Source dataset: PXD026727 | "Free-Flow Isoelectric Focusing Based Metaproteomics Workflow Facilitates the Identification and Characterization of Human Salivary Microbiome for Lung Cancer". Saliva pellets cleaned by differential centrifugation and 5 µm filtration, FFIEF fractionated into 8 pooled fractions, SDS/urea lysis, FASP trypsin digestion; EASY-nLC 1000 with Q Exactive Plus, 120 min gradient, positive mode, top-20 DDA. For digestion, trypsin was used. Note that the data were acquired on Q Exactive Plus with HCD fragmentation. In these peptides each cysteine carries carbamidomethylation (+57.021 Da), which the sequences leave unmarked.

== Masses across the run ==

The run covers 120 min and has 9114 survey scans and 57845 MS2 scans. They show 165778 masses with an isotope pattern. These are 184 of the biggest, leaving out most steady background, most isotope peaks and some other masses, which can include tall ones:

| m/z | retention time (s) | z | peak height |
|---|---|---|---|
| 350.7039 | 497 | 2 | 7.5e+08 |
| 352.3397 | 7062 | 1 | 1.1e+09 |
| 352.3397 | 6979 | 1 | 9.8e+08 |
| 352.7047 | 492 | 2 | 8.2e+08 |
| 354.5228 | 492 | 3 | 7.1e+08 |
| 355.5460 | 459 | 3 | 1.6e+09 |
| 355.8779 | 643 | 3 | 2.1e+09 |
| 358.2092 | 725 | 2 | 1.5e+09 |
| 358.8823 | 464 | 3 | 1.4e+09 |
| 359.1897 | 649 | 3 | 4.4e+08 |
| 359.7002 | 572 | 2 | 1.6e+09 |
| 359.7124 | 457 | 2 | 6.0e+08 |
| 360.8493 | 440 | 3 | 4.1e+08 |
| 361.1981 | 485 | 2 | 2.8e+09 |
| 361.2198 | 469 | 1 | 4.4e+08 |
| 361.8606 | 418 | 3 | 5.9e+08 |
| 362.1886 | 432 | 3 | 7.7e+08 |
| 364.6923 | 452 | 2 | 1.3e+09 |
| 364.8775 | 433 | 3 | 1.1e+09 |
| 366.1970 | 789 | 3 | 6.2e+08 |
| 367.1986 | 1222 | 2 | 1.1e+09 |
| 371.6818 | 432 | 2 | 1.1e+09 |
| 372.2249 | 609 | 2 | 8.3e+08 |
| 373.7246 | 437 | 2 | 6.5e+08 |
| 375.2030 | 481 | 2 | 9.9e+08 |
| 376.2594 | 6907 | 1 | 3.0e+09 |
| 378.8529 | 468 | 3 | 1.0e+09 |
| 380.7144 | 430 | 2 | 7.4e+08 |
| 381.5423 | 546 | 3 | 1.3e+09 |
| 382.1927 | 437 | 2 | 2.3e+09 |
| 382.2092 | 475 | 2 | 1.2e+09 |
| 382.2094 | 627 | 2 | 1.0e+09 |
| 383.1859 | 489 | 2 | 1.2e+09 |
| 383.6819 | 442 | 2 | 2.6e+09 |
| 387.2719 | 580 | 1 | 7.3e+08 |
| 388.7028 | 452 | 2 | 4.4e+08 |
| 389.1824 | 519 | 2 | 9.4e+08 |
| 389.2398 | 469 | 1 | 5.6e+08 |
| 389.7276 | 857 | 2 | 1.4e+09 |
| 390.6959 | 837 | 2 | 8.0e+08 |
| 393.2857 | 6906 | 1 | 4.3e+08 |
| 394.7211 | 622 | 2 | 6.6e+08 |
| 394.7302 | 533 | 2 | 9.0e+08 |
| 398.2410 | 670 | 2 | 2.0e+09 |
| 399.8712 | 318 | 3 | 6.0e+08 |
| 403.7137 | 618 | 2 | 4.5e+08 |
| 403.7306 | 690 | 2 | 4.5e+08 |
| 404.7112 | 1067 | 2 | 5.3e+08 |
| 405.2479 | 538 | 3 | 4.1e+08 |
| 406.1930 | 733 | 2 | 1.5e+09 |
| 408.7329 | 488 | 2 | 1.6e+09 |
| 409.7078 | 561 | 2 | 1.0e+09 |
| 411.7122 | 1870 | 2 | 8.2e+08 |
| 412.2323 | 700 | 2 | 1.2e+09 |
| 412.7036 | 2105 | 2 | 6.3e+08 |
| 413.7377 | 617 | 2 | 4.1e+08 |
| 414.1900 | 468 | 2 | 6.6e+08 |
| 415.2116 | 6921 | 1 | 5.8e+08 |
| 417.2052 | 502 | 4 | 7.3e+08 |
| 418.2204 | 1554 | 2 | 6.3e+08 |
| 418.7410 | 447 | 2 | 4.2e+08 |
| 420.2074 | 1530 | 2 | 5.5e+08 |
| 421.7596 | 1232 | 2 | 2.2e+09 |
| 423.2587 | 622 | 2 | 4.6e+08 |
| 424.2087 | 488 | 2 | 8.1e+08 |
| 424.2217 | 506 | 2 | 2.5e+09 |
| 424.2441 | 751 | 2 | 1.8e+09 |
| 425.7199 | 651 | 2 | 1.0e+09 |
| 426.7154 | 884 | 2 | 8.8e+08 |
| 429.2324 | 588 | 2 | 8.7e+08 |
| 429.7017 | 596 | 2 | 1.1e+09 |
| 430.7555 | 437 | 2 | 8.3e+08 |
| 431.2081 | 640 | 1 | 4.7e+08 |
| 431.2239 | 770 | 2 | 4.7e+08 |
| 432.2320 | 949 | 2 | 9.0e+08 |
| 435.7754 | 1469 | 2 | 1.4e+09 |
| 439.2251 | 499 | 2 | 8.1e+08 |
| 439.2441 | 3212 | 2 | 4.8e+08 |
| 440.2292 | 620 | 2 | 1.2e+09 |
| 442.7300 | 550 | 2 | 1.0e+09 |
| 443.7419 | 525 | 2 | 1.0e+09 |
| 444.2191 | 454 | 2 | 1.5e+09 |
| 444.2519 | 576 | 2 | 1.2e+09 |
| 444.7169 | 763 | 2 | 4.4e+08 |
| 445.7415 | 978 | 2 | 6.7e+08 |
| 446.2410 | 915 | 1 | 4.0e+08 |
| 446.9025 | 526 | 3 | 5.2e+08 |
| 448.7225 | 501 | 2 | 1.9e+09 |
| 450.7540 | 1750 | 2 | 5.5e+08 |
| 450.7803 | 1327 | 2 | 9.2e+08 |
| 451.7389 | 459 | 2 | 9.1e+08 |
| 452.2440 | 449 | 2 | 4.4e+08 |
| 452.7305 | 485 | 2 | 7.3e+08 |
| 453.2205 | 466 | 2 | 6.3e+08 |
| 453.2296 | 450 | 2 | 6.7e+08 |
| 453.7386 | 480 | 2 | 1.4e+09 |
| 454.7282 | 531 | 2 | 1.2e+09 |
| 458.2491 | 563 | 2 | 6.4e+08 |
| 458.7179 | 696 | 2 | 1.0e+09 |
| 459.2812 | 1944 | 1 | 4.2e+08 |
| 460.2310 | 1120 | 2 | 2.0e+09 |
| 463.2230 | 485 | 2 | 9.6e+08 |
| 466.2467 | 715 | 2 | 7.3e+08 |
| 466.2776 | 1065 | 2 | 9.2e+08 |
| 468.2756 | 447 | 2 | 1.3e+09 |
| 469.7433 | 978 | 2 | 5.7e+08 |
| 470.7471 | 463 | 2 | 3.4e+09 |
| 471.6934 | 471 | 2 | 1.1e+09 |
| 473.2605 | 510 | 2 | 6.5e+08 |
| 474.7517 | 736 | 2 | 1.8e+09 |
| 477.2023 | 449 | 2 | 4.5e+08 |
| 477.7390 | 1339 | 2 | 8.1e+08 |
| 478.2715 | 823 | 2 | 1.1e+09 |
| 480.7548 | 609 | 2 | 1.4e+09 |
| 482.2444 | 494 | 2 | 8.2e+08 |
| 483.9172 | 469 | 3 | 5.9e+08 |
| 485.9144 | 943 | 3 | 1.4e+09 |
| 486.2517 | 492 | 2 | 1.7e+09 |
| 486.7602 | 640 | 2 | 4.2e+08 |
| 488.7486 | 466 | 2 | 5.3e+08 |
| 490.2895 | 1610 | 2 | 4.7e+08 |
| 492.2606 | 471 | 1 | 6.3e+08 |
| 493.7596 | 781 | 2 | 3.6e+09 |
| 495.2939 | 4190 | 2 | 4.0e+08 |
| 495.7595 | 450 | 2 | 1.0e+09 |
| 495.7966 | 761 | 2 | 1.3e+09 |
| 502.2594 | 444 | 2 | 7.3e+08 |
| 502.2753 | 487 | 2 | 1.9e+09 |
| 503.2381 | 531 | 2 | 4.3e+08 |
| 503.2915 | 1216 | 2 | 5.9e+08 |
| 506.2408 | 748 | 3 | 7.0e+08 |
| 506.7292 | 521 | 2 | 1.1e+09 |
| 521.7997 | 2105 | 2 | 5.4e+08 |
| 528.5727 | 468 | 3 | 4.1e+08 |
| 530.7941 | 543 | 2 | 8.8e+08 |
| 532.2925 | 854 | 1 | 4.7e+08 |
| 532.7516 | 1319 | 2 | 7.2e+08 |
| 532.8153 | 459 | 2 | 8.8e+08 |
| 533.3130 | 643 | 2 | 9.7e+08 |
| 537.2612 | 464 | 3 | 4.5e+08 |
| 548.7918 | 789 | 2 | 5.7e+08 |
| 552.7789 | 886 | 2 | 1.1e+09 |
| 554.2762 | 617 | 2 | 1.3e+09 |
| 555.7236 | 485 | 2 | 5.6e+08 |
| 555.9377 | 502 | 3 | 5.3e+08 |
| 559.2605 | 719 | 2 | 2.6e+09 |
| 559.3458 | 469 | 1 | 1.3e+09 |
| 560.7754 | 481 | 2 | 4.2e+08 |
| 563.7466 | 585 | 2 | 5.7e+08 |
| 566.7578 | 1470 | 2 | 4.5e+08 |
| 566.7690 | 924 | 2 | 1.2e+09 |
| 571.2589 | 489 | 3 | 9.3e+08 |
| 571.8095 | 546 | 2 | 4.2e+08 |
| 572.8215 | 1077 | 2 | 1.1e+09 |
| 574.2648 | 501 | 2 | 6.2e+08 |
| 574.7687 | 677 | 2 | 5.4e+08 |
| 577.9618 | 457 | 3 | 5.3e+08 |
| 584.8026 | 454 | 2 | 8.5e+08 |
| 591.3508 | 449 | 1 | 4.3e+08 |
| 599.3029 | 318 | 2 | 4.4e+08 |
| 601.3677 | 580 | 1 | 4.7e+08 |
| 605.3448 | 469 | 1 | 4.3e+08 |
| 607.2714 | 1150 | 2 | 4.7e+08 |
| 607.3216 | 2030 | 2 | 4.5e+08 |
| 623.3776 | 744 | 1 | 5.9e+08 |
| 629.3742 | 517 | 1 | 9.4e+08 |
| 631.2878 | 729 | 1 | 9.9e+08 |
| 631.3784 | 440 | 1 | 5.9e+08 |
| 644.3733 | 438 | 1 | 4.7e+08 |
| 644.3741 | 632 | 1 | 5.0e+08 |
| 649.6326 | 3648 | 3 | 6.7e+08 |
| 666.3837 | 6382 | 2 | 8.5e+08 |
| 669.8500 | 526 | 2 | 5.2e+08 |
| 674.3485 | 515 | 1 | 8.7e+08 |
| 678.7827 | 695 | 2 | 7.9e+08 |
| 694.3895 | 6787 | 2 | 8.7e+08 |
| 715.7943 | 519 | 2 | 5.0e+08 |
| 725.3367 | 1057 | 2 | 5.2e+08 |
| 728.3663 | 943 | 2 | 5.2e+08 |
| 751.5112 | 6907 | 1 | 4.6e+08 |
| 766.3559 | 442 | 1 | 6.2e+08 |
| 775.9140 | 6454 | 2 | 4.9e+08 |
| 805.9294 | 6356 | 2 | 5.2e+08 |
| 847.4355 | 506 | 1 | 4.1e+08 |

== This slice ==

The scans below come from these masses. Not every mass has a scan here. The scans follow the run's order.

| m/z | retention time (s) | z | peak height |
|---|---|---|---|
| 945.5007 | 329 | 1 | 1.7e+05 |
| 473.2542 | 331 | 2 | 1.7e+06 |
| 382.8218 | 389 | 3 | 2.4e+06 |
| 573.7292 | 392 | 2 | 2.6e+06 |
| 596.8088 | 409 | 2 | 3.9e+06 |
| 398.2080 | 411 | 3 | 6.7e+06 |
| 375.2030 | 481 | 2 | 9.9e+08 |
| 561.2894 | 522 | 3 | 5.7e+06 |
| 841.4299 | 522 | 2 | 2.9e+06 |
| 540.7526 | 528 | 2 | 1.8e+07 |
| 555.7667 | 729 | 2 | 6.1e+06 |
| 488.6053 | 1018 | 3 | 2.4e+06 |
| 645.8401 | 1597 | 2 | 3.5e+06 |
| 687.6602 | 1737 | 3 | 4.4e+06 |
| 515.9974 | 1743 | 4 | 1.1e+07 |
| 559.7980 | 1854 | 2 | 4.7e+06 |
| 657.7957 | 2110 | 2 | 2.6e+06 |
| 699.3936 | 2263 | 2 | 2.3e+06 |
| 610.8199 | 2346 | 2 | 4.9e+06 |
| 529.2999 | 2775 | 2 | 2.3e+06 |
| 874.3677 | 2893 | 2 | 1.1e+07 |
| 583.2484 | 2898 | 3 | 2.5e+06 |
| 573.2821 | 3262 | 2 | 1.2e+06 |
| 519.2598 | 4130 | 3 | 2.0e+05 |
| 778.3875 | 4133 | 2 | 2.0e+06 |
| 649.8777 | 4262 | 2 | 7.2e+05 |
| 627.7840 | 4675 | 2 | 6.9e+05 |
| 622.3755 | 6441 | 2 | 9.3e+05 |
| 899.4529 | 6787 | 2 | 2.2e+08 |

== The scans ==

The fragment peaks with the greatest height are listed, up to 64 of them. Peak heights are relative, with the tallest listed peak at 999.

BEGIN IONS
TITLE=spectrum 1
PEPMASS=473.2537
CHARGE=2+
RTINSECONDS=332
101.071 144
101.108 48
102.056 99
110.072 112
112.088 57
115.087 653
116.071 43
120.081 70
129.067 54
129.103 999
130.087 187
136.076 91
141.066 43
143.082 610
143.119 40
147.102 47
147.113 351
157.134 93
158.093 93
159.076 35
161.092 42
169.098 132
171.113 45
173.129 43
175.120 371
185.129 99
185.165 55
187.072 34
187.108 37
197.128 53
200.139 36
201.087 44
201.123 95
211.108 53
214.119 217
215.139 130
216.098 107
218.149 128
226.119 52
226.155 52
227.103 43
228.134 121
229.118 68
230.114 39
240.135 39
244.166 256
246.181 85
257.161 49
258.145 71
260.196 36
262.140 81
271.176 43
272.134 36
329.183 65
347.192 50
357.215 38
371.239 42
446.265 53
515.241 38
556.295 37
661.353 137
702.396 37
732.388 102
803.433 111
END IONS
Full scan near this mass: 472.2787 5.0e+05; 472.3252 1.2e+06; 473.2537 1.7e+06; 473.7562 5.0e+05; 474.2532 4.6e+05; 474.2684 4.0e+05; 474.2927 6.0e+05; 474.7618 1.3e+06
Fragment annotation:
- y1+, 147.113
- y2+, 218.149
- y3+, 347.192
- y4+, 446.265
- y6+, 661.353
- y7+, 732.388
- y8+, 803.433
- b2+, 143.082
- b3+, 214.119
- y1-H2O+, 129.103
- y1-NH3+, 130.087
- y2-H2O+, 200.139
- y2-NH3+, 201.123
- y3-H2O+, 329.183
- a2+, 115.087
- AAS internal, 230.114
- Imm-Q, 101.071
- Imm-K, 101.108
- Imm-E, 102.056
Matches:
* AAAASQVEAK (confidence 0.99)

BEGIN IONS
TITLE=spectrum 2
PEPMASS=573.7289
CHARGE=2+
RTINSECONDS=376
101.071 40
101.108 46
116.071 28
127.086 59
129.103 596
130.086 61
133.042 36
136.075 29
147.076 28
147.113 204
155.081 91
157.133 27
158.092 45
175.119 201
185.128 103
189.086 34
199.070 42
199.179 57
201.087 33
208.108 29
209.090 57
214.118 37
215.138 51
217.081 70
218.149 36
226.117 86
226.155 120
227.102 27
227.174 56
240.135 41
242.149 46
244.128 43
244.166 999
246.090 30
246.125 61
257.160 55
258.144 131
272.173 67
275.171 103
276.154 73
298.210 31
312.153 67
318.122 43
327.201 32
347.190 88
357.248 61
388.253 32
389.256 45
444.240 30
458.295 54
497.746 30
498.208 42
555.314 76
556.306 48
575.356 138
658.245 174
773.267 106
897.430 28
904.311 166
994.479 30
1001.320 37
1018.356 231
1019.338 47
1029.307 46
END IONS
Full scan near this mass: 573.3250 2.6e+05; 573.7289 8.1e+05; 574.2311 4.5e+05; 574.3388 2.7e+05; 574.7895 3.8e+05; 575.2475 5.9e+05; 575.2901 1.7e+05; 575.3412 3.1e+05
Fragment annotation:
- y1+, 175.119
- y4+, 658.245
- y5+, 773.267
- y6+, 904.311
- y7+, 1018.356
- y1-NH3+, 158.092
- y2-NH3+, 318.122
- y7-NH3+, 1001.320
- b2-NH3+, 226.117
- a1+, 101.108
- Imm-C(cam), 133.042
- Imm-Y, 136.075
Matches:
* KNMDCYCR (confidence 0.99)

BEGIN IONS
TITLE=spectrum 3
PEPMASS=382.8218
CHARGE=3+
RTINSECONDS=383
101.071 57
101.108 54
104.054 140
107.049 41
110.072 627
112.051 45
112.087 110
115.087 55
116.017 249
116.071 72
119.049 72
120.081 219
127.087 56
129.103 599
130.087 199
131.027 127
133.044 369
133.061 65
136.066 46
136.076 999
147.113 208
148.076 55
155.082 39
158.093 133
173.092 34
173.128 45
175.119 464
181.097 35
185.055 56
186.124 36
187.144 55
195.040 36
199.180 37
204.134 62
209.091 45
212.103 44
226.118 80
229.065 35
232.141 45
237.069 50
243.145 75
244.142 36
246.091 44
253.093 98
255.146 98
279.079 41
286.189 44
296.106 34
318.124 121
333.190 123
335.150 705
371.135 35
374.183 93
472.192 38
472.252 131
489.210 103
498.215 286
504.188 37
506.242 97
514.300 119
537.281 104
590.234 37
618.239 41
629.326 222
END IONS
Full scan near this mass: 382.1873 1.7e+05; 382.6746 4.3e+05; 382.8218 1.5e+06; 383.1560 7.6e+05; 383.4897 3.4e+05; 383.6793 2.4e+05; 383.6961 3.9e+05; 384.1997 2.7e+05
Fragment annotation:
- y1+, 175.119
- y2+, 335.150
- y3+, 498.215
- b2+, 243.145
- b3+, 374.183
- b4+, 489.210
- y1-NH3+, 158.093
- y2-NH3+, 318.124
- b2-NH3+, 226.118
- b4-NH3+, 472.192
- a1+, 101.108
- Imm-M, 104.054
- Imm-R-NH3, 112.087
- Imm-C(cam), 133.044
- Imm-Y, 136.076
Matches:
* KNMDCYCR (confidence 0.99)

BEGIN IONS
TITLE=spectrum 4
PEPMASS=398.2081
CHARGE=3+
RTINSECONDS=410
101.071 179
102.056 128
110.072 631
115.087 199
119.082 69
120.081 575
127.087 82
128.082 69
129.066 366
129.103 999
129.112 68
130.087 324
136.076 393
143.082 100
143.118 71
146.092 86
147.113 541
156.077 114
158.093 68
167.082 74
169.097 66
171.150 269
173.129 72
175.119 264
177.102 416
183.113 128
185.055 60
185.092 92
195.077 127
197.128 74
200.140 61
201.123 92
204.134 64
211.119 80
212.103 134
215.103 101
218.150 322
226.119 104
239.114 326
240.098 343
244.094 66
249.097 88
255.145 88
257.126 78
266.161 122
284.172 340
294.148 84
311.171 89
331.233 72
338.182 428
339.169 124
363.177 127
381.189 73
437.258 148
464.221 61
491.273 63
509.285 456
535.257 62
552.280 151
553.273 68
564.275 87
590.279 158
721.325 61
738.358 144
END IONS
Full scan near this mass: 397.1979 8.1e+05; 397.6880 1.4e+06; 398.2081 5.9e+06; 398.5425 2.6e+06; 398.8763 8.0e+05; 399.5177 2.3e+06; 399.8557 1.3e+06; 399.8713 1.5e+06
Fragment annotation:
- y1+, 147.113
- y2+, 284.172
- y4+, 509.285
- y4++, 255.145
- y6+, 738.358
- b2+, 257.126
- y1-H2O+, 129.103
- y1-NH3+, 130.087
- y2-H2O+, 266.161
- y4-H2O+, 491.273
- y6-NH3+, 721.325
- b2-H2O+, 239.114
- b2-NH3+, 240.098
- b3-H2O+, 338.182
- b3-NH3+, 339.169
- b4-H2O+, 437.258
- b5-H2O+, 552.280
- b5-NH3+, 553.273
- a1+, 101.071
- PQH internal, 363.177
- Imm-H, 110.072
Matches:
* QQVVDNPQHK (confidence 0.99)

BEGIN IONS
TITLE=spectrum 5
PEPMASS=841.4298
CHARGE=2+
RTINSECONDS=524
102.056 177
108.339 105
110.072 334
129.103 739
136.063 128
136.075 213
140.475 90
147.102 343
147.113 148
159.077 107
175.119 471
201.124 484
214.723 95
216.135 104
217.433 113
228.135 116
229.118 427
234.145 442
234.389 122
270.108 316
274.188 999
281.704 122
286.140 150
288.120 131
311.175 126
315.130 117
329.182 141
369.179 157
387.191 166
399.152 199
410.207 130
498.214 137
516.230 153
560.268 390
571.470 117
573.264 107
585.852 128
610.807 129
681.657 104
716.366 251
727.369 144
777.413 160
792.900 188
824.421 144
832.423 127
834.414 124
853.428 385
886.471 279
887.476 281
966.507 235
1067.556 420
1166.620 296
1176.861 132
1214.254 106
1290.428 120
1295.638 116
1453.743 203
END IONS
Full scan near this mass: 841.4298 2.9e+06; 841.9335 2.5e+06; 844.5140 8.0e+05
Fragment annotation:
- y1+, 147.113
- y2+, 234.145
- y5+, 560.268
- y7+, 853.428
- y9+, 1067.556
- y10+, 1166.620
- y13+, 1453.743
- y13++, 727.369
- b2+, 229.118
- b3+, 286.140
- b4+, 387.191
- b5+, 516.230
- y1-H2O+, 129.103
- y2-H2O+, 216.135
- b4-H2O+, 369.179
- b5-H2O+, 498.214
- a2+, 201.124
- prec-H2O++, 832.423
- GT internal, 159.077
- EGT-H2O internal, 270.108
- EGT internal, 288.120
- Imm-E, 102.056
- Imm-H, 110.072
Matches:
* VEGTEVTLHRPNDSK (confidence 0.99)

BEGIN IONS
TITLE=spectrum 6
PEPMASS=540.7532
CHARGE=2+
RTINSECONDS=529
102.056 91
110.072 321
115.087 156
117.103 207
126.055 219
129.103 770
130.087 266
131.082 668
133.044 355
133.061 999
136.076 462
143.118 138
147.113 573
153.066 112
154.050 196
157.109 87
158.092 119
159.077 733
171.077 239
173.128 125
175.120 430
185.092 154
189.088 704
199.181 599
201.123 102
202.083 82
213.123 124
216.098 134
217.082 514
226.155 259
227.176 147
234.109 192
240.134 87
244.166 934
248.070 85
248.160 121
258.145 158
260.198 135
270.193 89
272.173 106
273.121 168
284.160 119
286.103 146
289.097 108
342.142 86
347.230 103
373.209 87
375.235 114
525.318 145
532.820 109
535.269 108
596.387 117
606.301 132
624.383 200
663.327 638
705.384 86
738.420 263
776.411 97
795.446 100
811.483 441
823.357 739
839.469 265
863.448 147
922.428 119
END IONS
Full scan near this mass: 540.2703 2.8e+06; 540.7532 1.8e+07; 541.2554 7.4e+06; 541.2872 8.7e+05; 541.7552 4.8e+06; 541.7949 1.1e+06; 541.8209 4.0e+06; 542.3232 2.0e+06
Fragment annotation:
- y1+, 175.120
- y3+, 375.235
- y4+, 535.269
- y5+, 606.301
- y6+, 663.327
- y7+, 823.357
- y8+, 922.428
- b2+, 159.077
- b3+, 258.145
- y1-H2O+, 157.109
- y1-NH3+, 158.092
- y2-H2O+, 270.193
- b3-H2O+, 240.134
- a2+, 131.082
- CGA internal, 289.097
- Imm-C(cam), 133.044
Matches:
* SAVCGACSIR (confidence 0.99)

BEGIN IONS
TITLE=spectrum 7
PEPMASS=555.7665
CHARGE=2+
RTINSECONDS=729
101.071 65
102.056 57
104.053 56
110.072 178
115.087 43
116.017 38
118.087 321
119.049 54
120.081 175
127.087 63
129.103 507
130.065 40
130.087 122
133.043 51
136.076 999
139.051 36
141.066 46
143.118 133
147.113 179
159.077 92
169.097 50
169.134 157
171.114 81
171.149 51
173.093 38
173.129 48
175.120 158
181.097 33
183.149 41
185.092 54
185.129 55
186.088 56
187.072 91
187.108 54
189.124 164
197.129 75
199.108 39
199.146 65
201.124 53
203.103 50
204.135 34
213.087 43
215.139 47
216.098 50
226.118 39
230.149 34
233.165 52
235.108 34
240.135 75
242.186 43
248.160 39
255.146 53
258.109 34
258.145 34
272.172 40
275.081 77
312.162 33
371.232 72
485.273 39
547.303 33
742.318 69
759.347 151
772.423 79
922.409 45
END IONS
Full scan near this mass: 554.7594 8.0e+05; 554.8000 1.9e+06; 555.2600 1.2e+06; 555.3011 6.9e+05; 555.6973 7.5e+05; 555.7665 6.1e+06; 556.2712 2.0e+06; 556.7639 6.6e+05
Fragment annotation:
- y1+, 118.087
- y2+, 189.124
- b2+, 242.186
- b3+, 371.232
- b4+, 485.273
- b6+, 759.347
- b7+, 922.409
- y2-H2O+, 171.114
- b6-NH3+, 742.318
- Imm-E, 102.056
- Imm-C(cam), 133.043
- Imm-Y, 136.076
Matches:
* KLENCNYAV (confidence 0.99)

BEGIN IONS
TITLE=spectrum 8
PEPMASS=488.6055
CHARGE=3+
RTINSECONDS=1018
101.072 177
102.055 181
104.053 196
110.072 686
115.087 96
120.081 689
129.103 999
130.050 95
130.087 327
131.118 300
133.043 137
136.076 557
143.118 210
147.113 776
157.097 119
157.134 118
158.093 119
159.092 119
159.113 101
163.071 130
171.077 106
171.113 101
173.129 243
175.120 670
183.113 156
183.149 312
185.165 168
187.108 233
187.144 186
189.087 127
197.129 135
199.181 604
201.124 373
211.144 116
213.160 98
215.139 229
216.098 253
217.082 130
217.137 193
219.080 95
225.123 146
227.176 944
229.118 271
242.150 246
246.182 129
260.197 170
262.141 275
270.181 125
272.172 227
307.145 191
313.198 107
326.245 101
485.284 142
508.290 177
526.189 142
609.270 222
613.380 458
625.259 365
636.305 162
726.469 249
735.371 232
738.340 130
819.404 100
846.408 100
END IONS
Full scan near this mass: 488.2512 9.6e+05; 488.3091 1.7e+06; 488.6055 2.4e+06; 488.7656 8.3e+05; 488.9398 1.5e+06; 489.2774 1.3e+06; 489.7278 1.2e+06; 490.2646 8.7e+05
Fragment annotation:
- y1+, 147.113
- y6+, 613.380
- y7+, 726.469
- b2+, 217.082
- b5+, 526.189
- b6+, 625.259
- b7+, 738.340
- y1-H2O+, 129.103
- y1-NH3+, 130.087
- y2-NH3+, 187.108
- a2+, 189.087
- IGV internal, 270.181
- GVR internal, 313.198
- VII internal, 326.245
- Imm-H, 110.072
Matches:
* DTGHDVIIGVRPGK (confidence 0.90)

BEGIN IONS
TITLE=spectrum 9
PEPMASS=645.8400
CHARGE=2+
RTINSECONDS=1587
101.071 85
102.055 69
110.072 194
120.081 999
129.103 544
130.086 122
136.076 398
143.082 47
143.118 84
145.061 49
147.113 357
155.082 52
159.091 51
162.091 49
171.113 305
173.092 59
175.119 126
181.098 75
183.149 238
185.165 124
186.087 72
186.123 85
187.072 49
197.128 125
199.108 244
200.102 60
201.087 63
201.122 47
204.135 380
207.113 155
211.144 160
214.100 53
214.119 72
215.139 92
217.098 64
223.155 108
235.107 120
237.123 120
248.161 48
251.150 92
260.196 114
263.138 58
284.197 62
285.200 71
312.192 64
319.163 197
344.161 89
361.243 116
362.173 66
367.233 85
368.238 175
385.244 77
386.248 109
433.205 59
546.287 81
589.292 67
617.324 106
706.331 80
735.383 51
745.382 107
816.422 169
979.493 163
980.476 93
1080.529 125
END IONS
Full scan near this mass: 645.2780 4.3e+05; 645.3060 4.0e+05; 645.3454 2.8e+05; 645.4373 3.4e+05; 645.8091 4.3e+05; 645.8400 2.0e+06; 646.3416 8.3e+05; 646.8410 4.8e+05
Fragment annotation: -
Matches: unidentified

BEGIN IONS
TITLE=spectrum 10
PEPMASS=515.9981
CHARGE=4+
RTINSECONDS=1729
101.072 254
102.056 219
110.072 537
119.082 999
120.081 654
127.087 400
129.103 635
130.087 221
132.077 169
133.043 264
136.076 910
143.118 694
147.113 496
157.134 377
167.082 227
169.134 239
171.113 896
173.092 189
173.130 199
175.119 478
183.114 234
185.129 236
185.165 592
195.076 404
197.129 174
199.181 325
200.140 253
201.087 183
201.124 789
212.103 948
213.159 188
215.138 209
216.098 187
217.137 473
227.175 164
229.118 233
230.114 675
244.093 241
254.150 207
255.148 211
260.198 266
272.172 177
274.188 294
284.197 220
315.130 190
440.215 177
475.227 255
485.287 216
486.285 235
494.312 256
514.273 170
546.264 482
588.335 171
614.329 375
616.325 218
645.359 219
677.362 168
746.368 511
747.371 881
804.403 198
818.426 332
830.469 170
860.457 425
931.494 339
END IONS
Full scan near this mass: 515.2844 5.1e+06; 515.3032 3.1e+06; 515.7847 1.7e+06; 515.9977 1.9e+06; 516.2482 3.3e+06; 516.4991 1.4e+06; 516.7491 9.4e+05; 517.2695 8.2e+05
Fragment annotation:
- y1+, 147.113
- y2+, 260.198
- y4+, 494.312
- b2+, 230.114
- y1-H2O+, 129.103
- y1-NH3+, 130.087
- b2-H2O+, 212.103
- Imm-Q, 101.072
- Imm-H, 110.072
- Imm-F, 120.081
- Imm-C(cam), 133.043
Matches:
* TQPNLDNCPFHDQPHLK (confidence 0.90)

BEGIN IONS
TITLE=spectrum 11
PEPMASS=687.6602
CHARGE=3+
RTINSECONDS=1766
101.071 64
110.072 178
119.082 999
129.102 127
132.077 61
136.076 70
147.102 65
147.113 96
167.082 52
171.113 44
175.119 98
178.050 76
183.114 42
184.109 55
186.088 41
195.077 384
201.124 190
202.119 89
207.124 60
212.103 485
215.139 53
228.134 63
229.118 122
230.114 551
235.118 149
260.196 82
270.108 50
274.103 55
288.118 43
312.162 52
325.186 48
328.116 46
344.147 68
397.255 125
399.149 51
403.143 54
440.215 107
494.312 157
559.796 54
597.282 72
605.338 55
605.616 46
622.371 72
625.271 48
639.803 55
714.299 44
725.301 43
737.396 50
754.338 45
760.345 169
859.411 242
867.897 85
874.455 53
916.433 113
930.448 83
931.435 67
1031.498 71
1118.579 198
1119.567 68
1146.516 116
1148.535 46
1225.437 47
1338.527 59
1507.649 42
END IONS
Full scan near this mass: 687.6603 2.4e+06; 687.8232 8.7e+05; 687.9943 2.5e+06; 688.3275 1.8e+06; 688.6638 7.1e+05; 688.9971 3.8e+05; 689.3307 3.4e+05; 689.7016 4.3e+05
Same neutral mass as scan 10, in a different charge state. Recurring here: that scan's b2+, y1+, y2+ and y4+.
Fragment annotation:
- y1+, 147.113
- y2+, 260.196
- y3+, 397.255
- y4+, 494.312
- y5+, 622.371
- y6+, 737.396
- y7+, 874.455
- y9+, 1118.579
- y9++, 559.796
- y10++, 639.803
- y12+, 1507.649
- y12++, 754.338
- y14++, 867.897
- y15++, 916.433
- b2+, 230.114
- y1-H2O+, 129.102
- y5-NH3+, 605.338
- y14-NH3++, 859.411
- b2-H2O+, 212.103
- a2+, 202.119
- PNL internal, 325.186
- PNLD internal, 440.215
- PFHDQ internal, 625.271
- PNLDNC internal, 714.299
- Imm-Q, 101.071
- Imm-H, 110.072
- y9+ isotope, 1119.567
Matches:
* TQPNLDNCPFHDQPHLK (confidence 0.99)

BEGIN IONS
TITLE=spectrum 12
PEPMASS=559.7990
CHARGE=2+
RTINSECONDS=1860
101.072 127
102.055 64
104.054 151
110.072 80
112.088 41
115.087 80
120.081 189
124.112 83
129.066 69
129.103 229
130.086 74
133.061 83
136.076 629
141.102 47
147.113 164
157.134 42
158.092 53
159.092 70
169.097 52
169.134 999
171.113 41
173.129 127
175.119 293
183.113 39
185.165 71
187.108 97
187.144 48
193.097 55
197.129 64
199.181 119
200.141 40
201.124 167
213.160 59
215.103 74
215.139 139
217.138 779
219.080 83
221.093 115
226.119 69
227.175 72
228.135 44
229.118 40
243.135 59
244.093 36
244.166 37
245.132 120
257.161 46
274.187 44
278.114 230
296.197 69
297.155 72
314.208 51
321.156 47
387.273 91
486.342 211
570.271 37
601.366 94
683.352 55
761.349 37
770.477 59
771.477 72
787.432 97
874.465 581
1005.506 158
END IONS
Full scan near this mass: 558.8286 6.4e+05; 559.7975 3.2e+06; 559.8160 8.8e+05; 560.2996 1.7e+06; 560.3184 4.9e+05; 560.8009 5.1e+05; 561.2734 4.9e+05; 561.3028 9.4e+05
Fragment annotation:
- y1+, 175.119
- y2+, 274.187
- y3+, 387.273
- y4+, 486.342
- y5+, 601.366
- y7+, 787.432
- y8+, 874.465
- y9+, 1005.506
- b2+, 245.132
- y1-NH3+, 158.092
- y2-NH3+, 257.161
- a2+, 217.138
- Imm-E, 102.055
- Imm-M, 104.054
- Imm-R-NH3, 112.088
Matches:
* IMSGEDVIVR (confidence 0.99)

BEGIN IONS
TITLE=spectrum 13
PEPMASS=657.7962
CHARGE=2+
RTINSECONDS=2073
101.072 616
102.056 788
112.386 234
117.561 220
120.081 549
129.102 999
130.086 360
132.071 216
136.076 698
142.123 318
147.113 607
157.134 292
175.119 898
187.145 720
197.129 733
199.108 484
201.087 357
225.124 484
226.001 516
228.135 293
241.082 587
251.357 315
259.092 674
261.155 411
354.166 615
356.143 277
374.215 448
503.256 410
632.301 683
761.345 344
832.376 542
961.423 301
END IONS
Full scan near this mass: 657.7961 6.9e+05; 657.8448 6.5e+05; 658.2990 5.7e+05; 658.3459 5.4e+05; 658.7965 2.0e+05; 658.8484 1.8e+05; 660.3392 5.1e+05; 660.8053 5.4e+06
Fragment annotation:
- y1+, 175.119
- y3+, 374.215
- y4+, 503.256
- y5+, 632.301
- y6+, 761.345
- y7+, 832.376
- y8+, 961.423
- b2+, 225.124
- b3+, 354.166
- a2+, 197.129
- Imm-Q, 101.072
- Imm-E, 102.056
Matches:
* [Gln->pyro-Glu]-QLEEAEEEAQR (confidence 0.99)

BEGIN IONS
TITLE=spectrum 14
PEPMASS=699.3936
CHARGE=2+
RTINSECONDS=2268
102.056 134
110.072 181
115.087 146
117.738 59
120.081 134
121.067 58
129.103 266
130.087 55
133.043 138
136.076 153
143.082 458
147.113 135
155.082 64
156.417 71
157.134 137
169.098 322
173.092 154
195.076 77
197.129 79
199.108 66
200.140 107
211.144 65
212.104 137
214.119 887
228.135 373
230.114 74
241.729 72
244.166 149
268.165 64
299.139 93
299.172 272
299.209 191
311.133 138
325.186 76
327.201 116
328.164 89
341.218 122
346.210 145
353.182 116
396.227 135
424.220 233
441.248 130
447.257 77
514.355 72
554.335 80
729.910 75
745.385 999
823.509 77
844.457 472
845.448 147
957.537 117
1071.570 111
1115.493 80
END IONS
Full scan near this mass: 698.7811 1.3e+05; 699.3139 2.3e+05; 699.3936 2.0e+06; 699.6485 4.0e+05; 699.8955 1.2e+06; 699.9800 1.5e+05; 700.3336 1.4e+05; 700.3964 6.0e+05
Fragment annotation:
- y1+, 147.113
- y4+, 346.210
- y5+, 447.257
- y8+, 745.385
- y9+, 844.457
- y10+, 957.537
- y11+, 1071.570
- b2+, 143.082
- b3+, 214.119
- b4+, 327.201
- b5+, 441.248
- b6+, 554.335
- y1-H2O+, 129.103
- y1-NH3+, 130.087
- y2-H2O+, 200.140
- b5-NH3+, 424.220
- a2+, 115.087
- a4+, 299.209
- VP internal, 197.129
- PN internal, 212.104
- LN internal, 228.135
- TGA internal, 230.114
- PNS internal, 299.139
- ALN internal, 299.172
- LNI internal, 341.218
- y9+ isotope, 845.448
Matches:
* AAALNIVPNSTGAAK (confidence 0.99)

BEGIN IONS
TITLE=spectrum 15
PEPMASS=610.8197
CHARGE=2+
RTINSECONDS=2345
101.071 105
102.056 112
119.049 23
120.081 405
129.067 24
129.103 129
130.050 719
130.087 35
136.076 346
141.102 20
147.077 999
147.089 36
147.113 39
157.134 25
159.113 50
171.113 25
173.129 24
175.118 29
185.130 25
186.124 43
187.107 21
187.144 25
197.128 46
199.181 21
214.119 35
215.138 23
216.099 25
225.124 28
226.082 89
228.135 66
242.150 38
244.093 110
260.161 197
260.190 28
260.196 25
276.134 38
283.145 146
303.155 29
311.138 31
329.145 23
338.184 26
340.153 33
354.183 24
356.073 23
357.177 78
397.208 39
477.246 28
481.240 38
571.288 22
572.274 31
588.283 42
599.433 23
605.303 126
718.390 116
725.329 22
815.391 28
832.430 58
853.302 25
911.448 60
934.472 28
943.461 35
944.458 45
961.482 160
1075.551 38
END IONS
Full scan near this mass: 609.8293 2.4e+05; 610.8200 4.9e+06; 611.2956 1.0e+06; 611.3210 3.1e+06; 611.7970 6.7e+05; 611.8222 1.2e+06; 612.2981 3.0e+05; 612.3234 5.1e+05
Fragment annotation:
- y1+, 147.077
- y2+, 260.161
- b2+, 186.124
- b5+, 477.246
- b6+, 605.303
- b6++, 303.155
- b7+, 718.390
- b8+, 832.430
- b9+, 961.482
- b9++, 481.240
- y1-H2O+, 129.067
- y1-NH3+, 130.050
- y2-H2O+, 242.150
- b6-NH3+, 588.283
- b9-H2O+, 943.461
- b9-NH3+, 944.458
- NE-CO internal, 216.099
- NE-H2O internal, 226.082
- LN internal, 228.135
- NE internal, 244.093
- FQ internal, 276.134
- LNE internal, 357.177
- Imm-Q, 101.071
- Imm-E, 102.056
- Imm-F, 120.081
Matches:
* KGGSFQLNELQ (confidence 0.99)

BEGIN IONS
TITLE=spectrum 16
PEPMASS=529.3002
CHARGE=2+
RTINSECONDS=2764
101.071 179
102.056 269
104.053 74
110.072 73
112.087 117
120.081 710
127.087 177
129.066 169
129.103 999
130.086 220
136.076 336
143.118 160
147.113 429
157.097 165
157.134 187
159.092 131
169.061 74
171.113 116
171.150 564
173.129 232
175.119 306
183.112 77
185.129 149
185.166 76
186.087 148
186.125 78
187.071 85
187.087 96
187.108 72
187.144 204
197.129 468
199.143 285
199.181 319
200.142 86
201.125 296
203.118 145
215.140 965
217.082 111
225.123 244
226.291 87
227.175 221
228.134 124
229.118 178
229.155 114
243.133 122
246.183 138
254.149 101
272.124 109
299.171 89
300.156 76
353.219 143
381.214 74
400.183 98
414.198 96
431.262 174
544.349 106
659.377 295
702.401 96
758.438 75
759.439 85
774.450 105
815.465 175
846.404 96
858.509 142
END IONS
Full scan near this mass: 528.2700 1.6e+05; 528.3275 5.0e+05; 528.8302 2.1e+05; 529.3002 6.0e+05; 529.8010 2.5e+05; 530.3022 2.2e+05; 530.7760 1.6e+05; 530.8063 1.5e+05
Fragment annotation:
- y1+, 147.113
- y2+, 246.183
- y4+, 431.262
- y5+, 544.349
- y6+, 659.377
- y7+, 758.438
- y8+, 815.465
- b2+, 243.133
- b3+, 300.156
- y1-H2O+, 129.103
- y1-NH3+, 130.086
- y2-NH3+, 229.155
- b2-H2O+, 225.123
- b4-H2O+, 381.214
- a1+, 102.056
- a2+, 215.140
- GVD internal, 272.124
- LGQ internal, 299.171
- DLGQ internal, 414.198
- Imm-Q, 101.071
Matches:
* ELGVDLGQVK (confidence 0.99)

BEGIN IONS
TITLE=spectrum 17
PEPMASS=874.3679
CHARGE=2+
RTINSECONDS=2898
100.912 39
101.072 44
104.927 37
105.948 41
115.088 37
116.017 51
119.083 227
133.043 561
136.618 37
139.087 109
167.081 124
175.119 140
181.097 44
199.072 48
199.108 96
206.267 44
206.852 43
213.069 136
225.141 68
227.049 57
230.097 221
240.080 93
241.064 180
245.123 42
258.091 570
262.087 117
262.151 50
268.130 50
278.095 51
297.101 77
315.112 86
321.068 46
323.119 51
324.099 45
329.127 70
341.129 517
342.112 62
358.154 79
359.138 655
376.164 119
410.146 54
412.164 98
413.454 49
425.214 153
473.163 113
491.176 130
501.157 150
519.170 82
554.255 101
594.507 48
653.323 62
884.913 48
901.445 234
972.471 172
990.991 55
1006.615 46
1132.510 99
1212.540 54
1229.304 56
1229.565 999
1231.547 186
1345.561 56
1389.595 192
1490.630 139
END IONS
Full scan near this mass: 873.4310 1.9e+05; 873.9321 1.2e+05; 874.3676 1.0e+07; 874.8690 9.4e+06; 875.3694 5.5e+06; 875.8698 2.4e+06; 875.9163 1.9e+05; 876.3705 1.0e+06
Fragment annotation:
- y1+, 175.119
- y2+, 262.151
- y3+, 425.214
- y4+, 554.255
- y5+, 653.323
- y7+, 901.445
- y8+, 972.471
- y9+, 1132.510
- y10+, 1229.565
- y11+, 1389.595
- y12+, 1490.630
- b2+, 258.091
- b3+, 359.138
- b4+, 519.170
- y2-NH3+, 245.123
- y10-NH3+, 1212.540
- b2-H2O+, 240.080
- b3-H2O+, 341.129
- b4-H2O+, 501.157
- a1+, 133.043
- a2+, 230.097
- a4+, 491.176
- PT-H2O internal, 181.097
- PT internal, 199.108
- TC internal, 262.087
- PCA internal, 329.127
Matches:
* CPTCPCATFVEYSR (confidence 0.99)

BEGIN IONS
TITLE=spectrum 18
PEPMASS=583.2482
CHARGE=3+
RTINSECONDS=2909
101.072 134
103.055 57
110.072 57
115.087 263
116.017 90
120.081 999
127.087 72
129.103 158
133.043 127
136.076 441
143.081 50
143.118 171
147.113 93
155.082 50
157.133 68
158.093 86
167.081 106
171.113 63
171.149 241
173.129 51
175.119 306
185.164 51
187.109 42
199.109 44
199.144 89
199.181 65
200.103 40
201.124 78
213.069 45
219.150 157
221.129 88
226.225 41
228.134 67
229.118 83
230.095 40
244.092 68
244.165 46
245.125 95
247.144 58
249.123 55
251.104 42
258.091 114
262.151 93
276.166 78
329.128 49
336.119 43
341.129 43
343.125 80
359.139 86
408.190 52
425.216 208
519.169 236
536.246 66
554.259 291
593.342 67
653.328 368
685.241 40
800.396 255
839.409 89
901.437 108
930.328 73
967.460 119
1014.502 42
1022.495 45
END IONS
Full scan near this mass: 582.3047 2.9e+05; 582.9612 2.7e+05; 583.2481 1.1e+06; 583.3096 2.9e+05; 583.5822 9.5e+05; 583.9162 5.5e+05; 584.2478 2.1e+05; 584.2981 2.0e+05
The same neutral mass as scan 17, at another charge and at about the same time. Shared peaks include scan 17's b3+, b4+, y1+, y2+, y3+, y4+, y5+ and y7+.
Fragment annotation:
- y1+, 175.119
- y2+, 262.151
- y3+, 425.216
- y4+, 554.259
- y5+, 653.328
- y6+, 800.396
- y7+, 901.437
- b2+, 258.091
- b3+, 359.139
- b4+, 519.169
- y1-NH3+, 158.093
- y2-NH3+, 245.125
- y3-NH3+, 408.190
- y4-H2O+, 536.246
- b3-H2O+, 341.129
- b8-H2O+, 930.328
- a1+, 133.043
- a2+, 230.095
- PT-CO internal, 171.113
- PT internal, 199.109
- VE-CO internal, 201.124
- FV-CO internal, 219.150
- TF-CO internal, 221.129
- VE internal, 229.118
- FV internal, 247.144
- TF internal, 249.123
- YS internal, 251.104
- PCA internal, 329.128
- Imm-F, 120.081
- Imm-Y, 136.076
Matches:
* CPTCPCATFVEYSR (confidence 0.99)

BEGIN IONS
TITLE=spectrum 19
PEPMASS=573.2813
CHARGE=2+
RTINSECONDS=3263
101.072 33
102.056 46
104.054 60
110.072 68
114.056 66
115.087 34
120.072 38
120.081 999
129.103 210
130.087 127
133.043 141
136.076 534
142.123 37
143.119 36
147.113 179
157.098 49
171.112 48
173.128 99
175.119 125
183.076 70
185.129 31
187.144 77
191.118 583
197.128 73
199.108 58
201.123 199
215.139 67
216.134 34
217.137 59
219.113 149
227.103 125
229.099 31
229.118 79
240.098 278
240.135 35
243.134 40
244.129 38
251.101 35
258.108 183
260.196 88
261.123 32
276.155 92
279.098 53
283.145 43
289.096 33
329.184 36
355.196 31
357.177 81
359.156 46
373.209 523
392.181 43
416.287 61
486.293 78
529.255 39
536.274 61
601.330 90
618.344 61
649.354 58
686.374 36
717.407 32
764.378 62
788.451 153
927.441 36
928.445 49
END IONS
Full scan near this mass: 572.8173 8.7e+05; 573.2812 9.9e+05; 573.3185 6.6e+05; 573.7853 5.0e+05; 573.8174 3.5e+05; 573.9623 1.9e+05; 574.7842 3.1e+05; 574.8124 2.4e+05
Fragment annotation:
- y1+, 147.113
- y2+, 276.155
- y3+, 373.209
- y4+, 536.274
- y5+, 649.354
- y6+, 764.378
- y7+, 927.441
- b2+, 219.113
- y1-H2O+, 129.103
- y1-NH3+, 130.087
- y3-H2O+, 355.196
- y8-NH3++, 529.255
- a2+, 191.118
- PE-CO internal, 199.108
- DI-CO internal, 201.123
- PE internal, 227.103
- DI internal, 229.118
- YD-CO internal, 251.101
- YP internal, 261.123
- YD internal, 279.098
- YDI internal, 392.181
- Imm-E, 102.056
- Imm-F, 120.081
- Imm-Y, 136.076
Matches:
* AFYDIYPEK (confidence 0.99)

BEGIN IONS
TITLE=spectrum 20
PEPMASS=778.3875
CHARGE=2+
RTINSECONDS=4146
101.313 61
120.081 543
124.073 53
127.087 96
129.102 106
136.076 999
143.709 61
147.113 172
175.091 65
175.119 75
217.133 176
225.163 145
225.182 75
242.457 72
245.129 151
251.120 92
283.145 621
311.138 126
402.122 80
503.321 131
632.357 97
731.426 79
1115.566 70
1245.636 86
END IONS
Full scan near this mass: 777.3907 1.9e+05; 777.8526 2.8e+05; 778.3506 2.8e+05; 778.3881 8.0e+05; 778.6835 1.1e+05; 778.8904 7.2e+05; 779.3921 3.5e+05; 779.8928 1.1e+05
Fragment annotation:
- y1+, 147.113
- y5+, 503.321
- y6+, 632.357
- y7+, 731.426
- y12+, 1245.636
- b2+, 311.138
- y1-H2O+, 129.102
- a2+, 283.145
- NDGD internal, 402.122
- Imm-F, 120.081
- Imm-Y, 136.076
Matches:
* YFNDGDLVEGTVVK (confidence 0.90)

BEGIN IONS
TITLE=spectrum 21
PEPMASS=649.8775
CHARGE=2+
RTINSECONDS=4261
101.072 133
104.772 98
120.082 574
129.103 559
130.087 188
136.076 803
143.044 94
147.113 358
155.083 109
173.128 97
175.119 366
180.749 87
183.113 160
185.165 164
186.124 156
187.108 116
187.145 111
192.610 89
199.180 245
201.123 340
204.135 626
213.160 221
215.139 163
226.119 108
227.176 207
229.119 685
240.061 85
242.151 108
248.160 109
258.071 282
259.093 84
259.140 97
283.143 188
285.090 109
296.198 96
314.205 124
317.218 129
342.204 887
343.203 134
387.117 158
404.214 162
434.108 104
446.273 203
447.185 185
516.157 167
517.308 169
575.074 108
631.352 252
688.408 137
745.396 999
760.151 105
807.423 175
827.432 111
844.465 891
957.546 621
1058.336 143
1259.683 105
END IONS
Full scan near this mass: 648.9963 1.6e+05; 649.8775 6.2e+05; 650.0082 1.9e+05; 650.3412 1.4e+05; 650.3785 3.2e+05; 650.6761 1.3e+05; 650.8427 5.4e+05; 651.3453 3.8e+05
Fragment annotation:
- y1+, 175.119
- y4+, 446.273
- y5+, 517.308
- y6+, 631.352
- y7+, 745.396
- y8+, 844.465
- y9+, 957.546
- b2+, 229.119
- b3+, 342.204
- y2-NH3+, 259.140
- y8-NH3+, 827.432
- a2+, 201.123
- a3+, 314.205
- LV-CO internal, 185.165
- IT-CO internal, 187.145
- IL-CO internal, 199.180
- LV internal, 213.160
- IT internal, 215.139
- IL internal, 227.176
- AGI internal, 242.151
- AGIT internal, 343.203
Matches:
* LDILVNNAGITR (confidence 0.50)
* IDILVNNAGITR (confidence 0.50)
Mass alone cannot separate the I and L versions.

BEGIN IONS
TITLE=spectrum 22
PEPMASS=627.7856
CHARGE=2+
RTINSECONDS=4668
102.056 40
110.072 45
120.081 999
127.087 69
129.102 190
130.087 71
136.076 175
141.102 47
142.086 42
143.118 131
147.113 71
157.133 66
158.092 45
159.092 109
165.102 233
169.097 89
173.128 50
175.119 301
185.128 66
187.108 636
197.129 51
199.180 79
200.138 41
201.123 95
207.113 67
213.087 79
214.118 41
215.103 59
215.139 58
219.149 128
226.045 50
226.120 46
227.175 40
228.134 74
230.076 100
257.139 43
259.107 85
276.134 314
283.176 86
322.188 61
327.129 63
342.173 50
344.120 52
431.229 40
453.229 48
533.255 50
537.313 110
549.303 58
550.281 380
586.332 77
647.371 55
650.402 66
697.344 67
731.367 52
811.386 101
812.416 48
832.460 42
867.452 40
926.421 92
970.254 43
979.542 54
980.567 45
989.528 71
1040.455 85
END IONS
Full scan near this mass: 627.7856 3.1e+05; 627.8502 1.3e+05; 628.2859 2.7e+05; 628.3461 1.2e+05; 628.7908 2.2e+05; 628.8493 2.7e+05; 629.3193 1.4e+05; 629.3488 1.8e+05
Fragment annotation:
- y1+, 175.119
- y2+, 322.188
- y3+, 453.229
- y4+, 550.281
- y5+, 697.344
- y6+, 811.386
- y7+, 926.421
- y8+, 1040.455
- b2+, 215.103
- y1-NH3+, 158.092
- y4-NH3+, 533.255
- a2+, 187.108
- VN internal, 214.118
- ND internal, 230.076
- NDN internal, 344.120
- Imm-F, 120.081
Matches:
* DVNDNFPMFR (confidence 0.99)

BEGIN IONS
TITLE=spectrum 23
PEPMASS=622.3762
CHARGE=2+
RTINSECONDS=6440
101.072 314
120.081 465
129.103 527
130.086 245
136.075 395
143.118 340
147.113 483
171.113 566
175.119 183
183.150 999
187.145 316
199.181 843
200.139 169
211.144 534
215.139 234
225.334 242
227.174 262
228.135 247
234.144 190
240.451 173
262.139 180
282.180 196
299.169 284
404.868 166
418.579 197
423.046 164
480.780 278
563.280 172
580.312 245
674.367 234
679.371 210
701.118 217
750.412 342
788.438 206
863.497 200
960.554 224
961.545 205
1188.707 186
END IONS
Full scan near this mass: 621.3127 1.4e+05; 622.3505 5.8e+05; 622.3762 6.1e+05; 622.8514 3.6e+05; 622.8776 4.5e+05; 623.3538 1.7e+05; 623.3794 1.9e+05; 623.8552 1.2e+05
Fragment annotation:
- y1+, 147.113
- y2+, 234.144
- y5+, 580.312
- y6+, 679.371
- y7+, 750.412
- y8+, 863.497
- y9+, 960.554
- y9++, 480.780
- b2+, 171.113
- y1-H2O+, 129.103
- y1-NH3+, 130.086
- y5-NH3+, 563.280
- a2+, 143.118
- PLA internal, 282.180
- AVQ internal, 299.169
- Imm-Q, 101.072
- Imm-F, 120.081
- y9+ isotope, 961.545
Matches:
* IGLPLAVQFASK (confidence 0.99)

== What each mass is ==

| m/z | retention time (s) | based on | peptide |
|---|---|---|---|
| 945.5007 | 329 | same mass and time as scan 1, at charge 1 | AAAASQVEAK |
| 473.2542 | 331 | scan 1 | AAAASQVEAK |
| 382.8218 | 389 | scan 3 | KNMDCYCR |
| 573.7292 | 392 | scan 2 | KNMDCYCR |
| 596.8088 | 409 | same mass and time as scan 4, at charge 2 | QQVVDNPQHK |
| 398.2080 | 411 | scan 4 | QQVVDNPQHK |
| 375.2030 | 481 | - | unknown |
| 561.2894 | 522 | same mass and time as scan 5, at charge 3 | VEGTEVTLHRPNDSK |
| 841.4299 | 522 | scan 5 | VEGTEVTLHRPNDSK |
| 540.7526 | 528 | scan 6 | SAVCGACSIR |
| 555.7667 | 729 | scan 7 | KLENCNYAV |
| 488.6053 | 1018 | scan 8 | DTGHDVIIGVRPGK |
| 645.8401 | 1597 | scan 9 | unknown |
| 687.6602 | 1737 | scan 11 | TQPNLDNCPFHDQPHLK |
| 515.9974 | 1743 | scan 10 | TQPNLDNCPFHDQPHLK |
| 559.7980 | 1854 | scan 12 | IMSGEDVIVR |
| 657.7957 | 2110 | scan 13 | [Gln->pyro-Glu]-QLEEAEEEAQR |
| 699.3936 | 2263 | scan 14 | AAALNIVPNSTGAAK |
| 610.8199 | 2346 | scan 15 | KGGSFQLNELQ |
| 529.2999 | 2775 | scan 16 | ELGVDLGQVK |
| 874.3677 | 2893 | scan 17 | CPTCPCATFVEYSR |
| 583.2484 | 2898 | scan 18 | CPTCPCATFVEYSR |
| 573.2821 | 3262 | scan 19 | AFYDIYPEK |
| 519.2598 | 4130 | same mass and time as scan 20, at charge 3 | YFNDGDLVEGTVVK |
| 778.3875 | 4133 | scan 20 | YFNDGDLVEGTVVK |
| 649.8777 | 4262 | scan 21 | LDILVNNAGITR (I or L uncertain) |
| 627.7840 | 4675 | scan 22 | DVNDNFPMFR |
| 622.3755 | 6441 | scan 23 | IGLPLAVQFASK |
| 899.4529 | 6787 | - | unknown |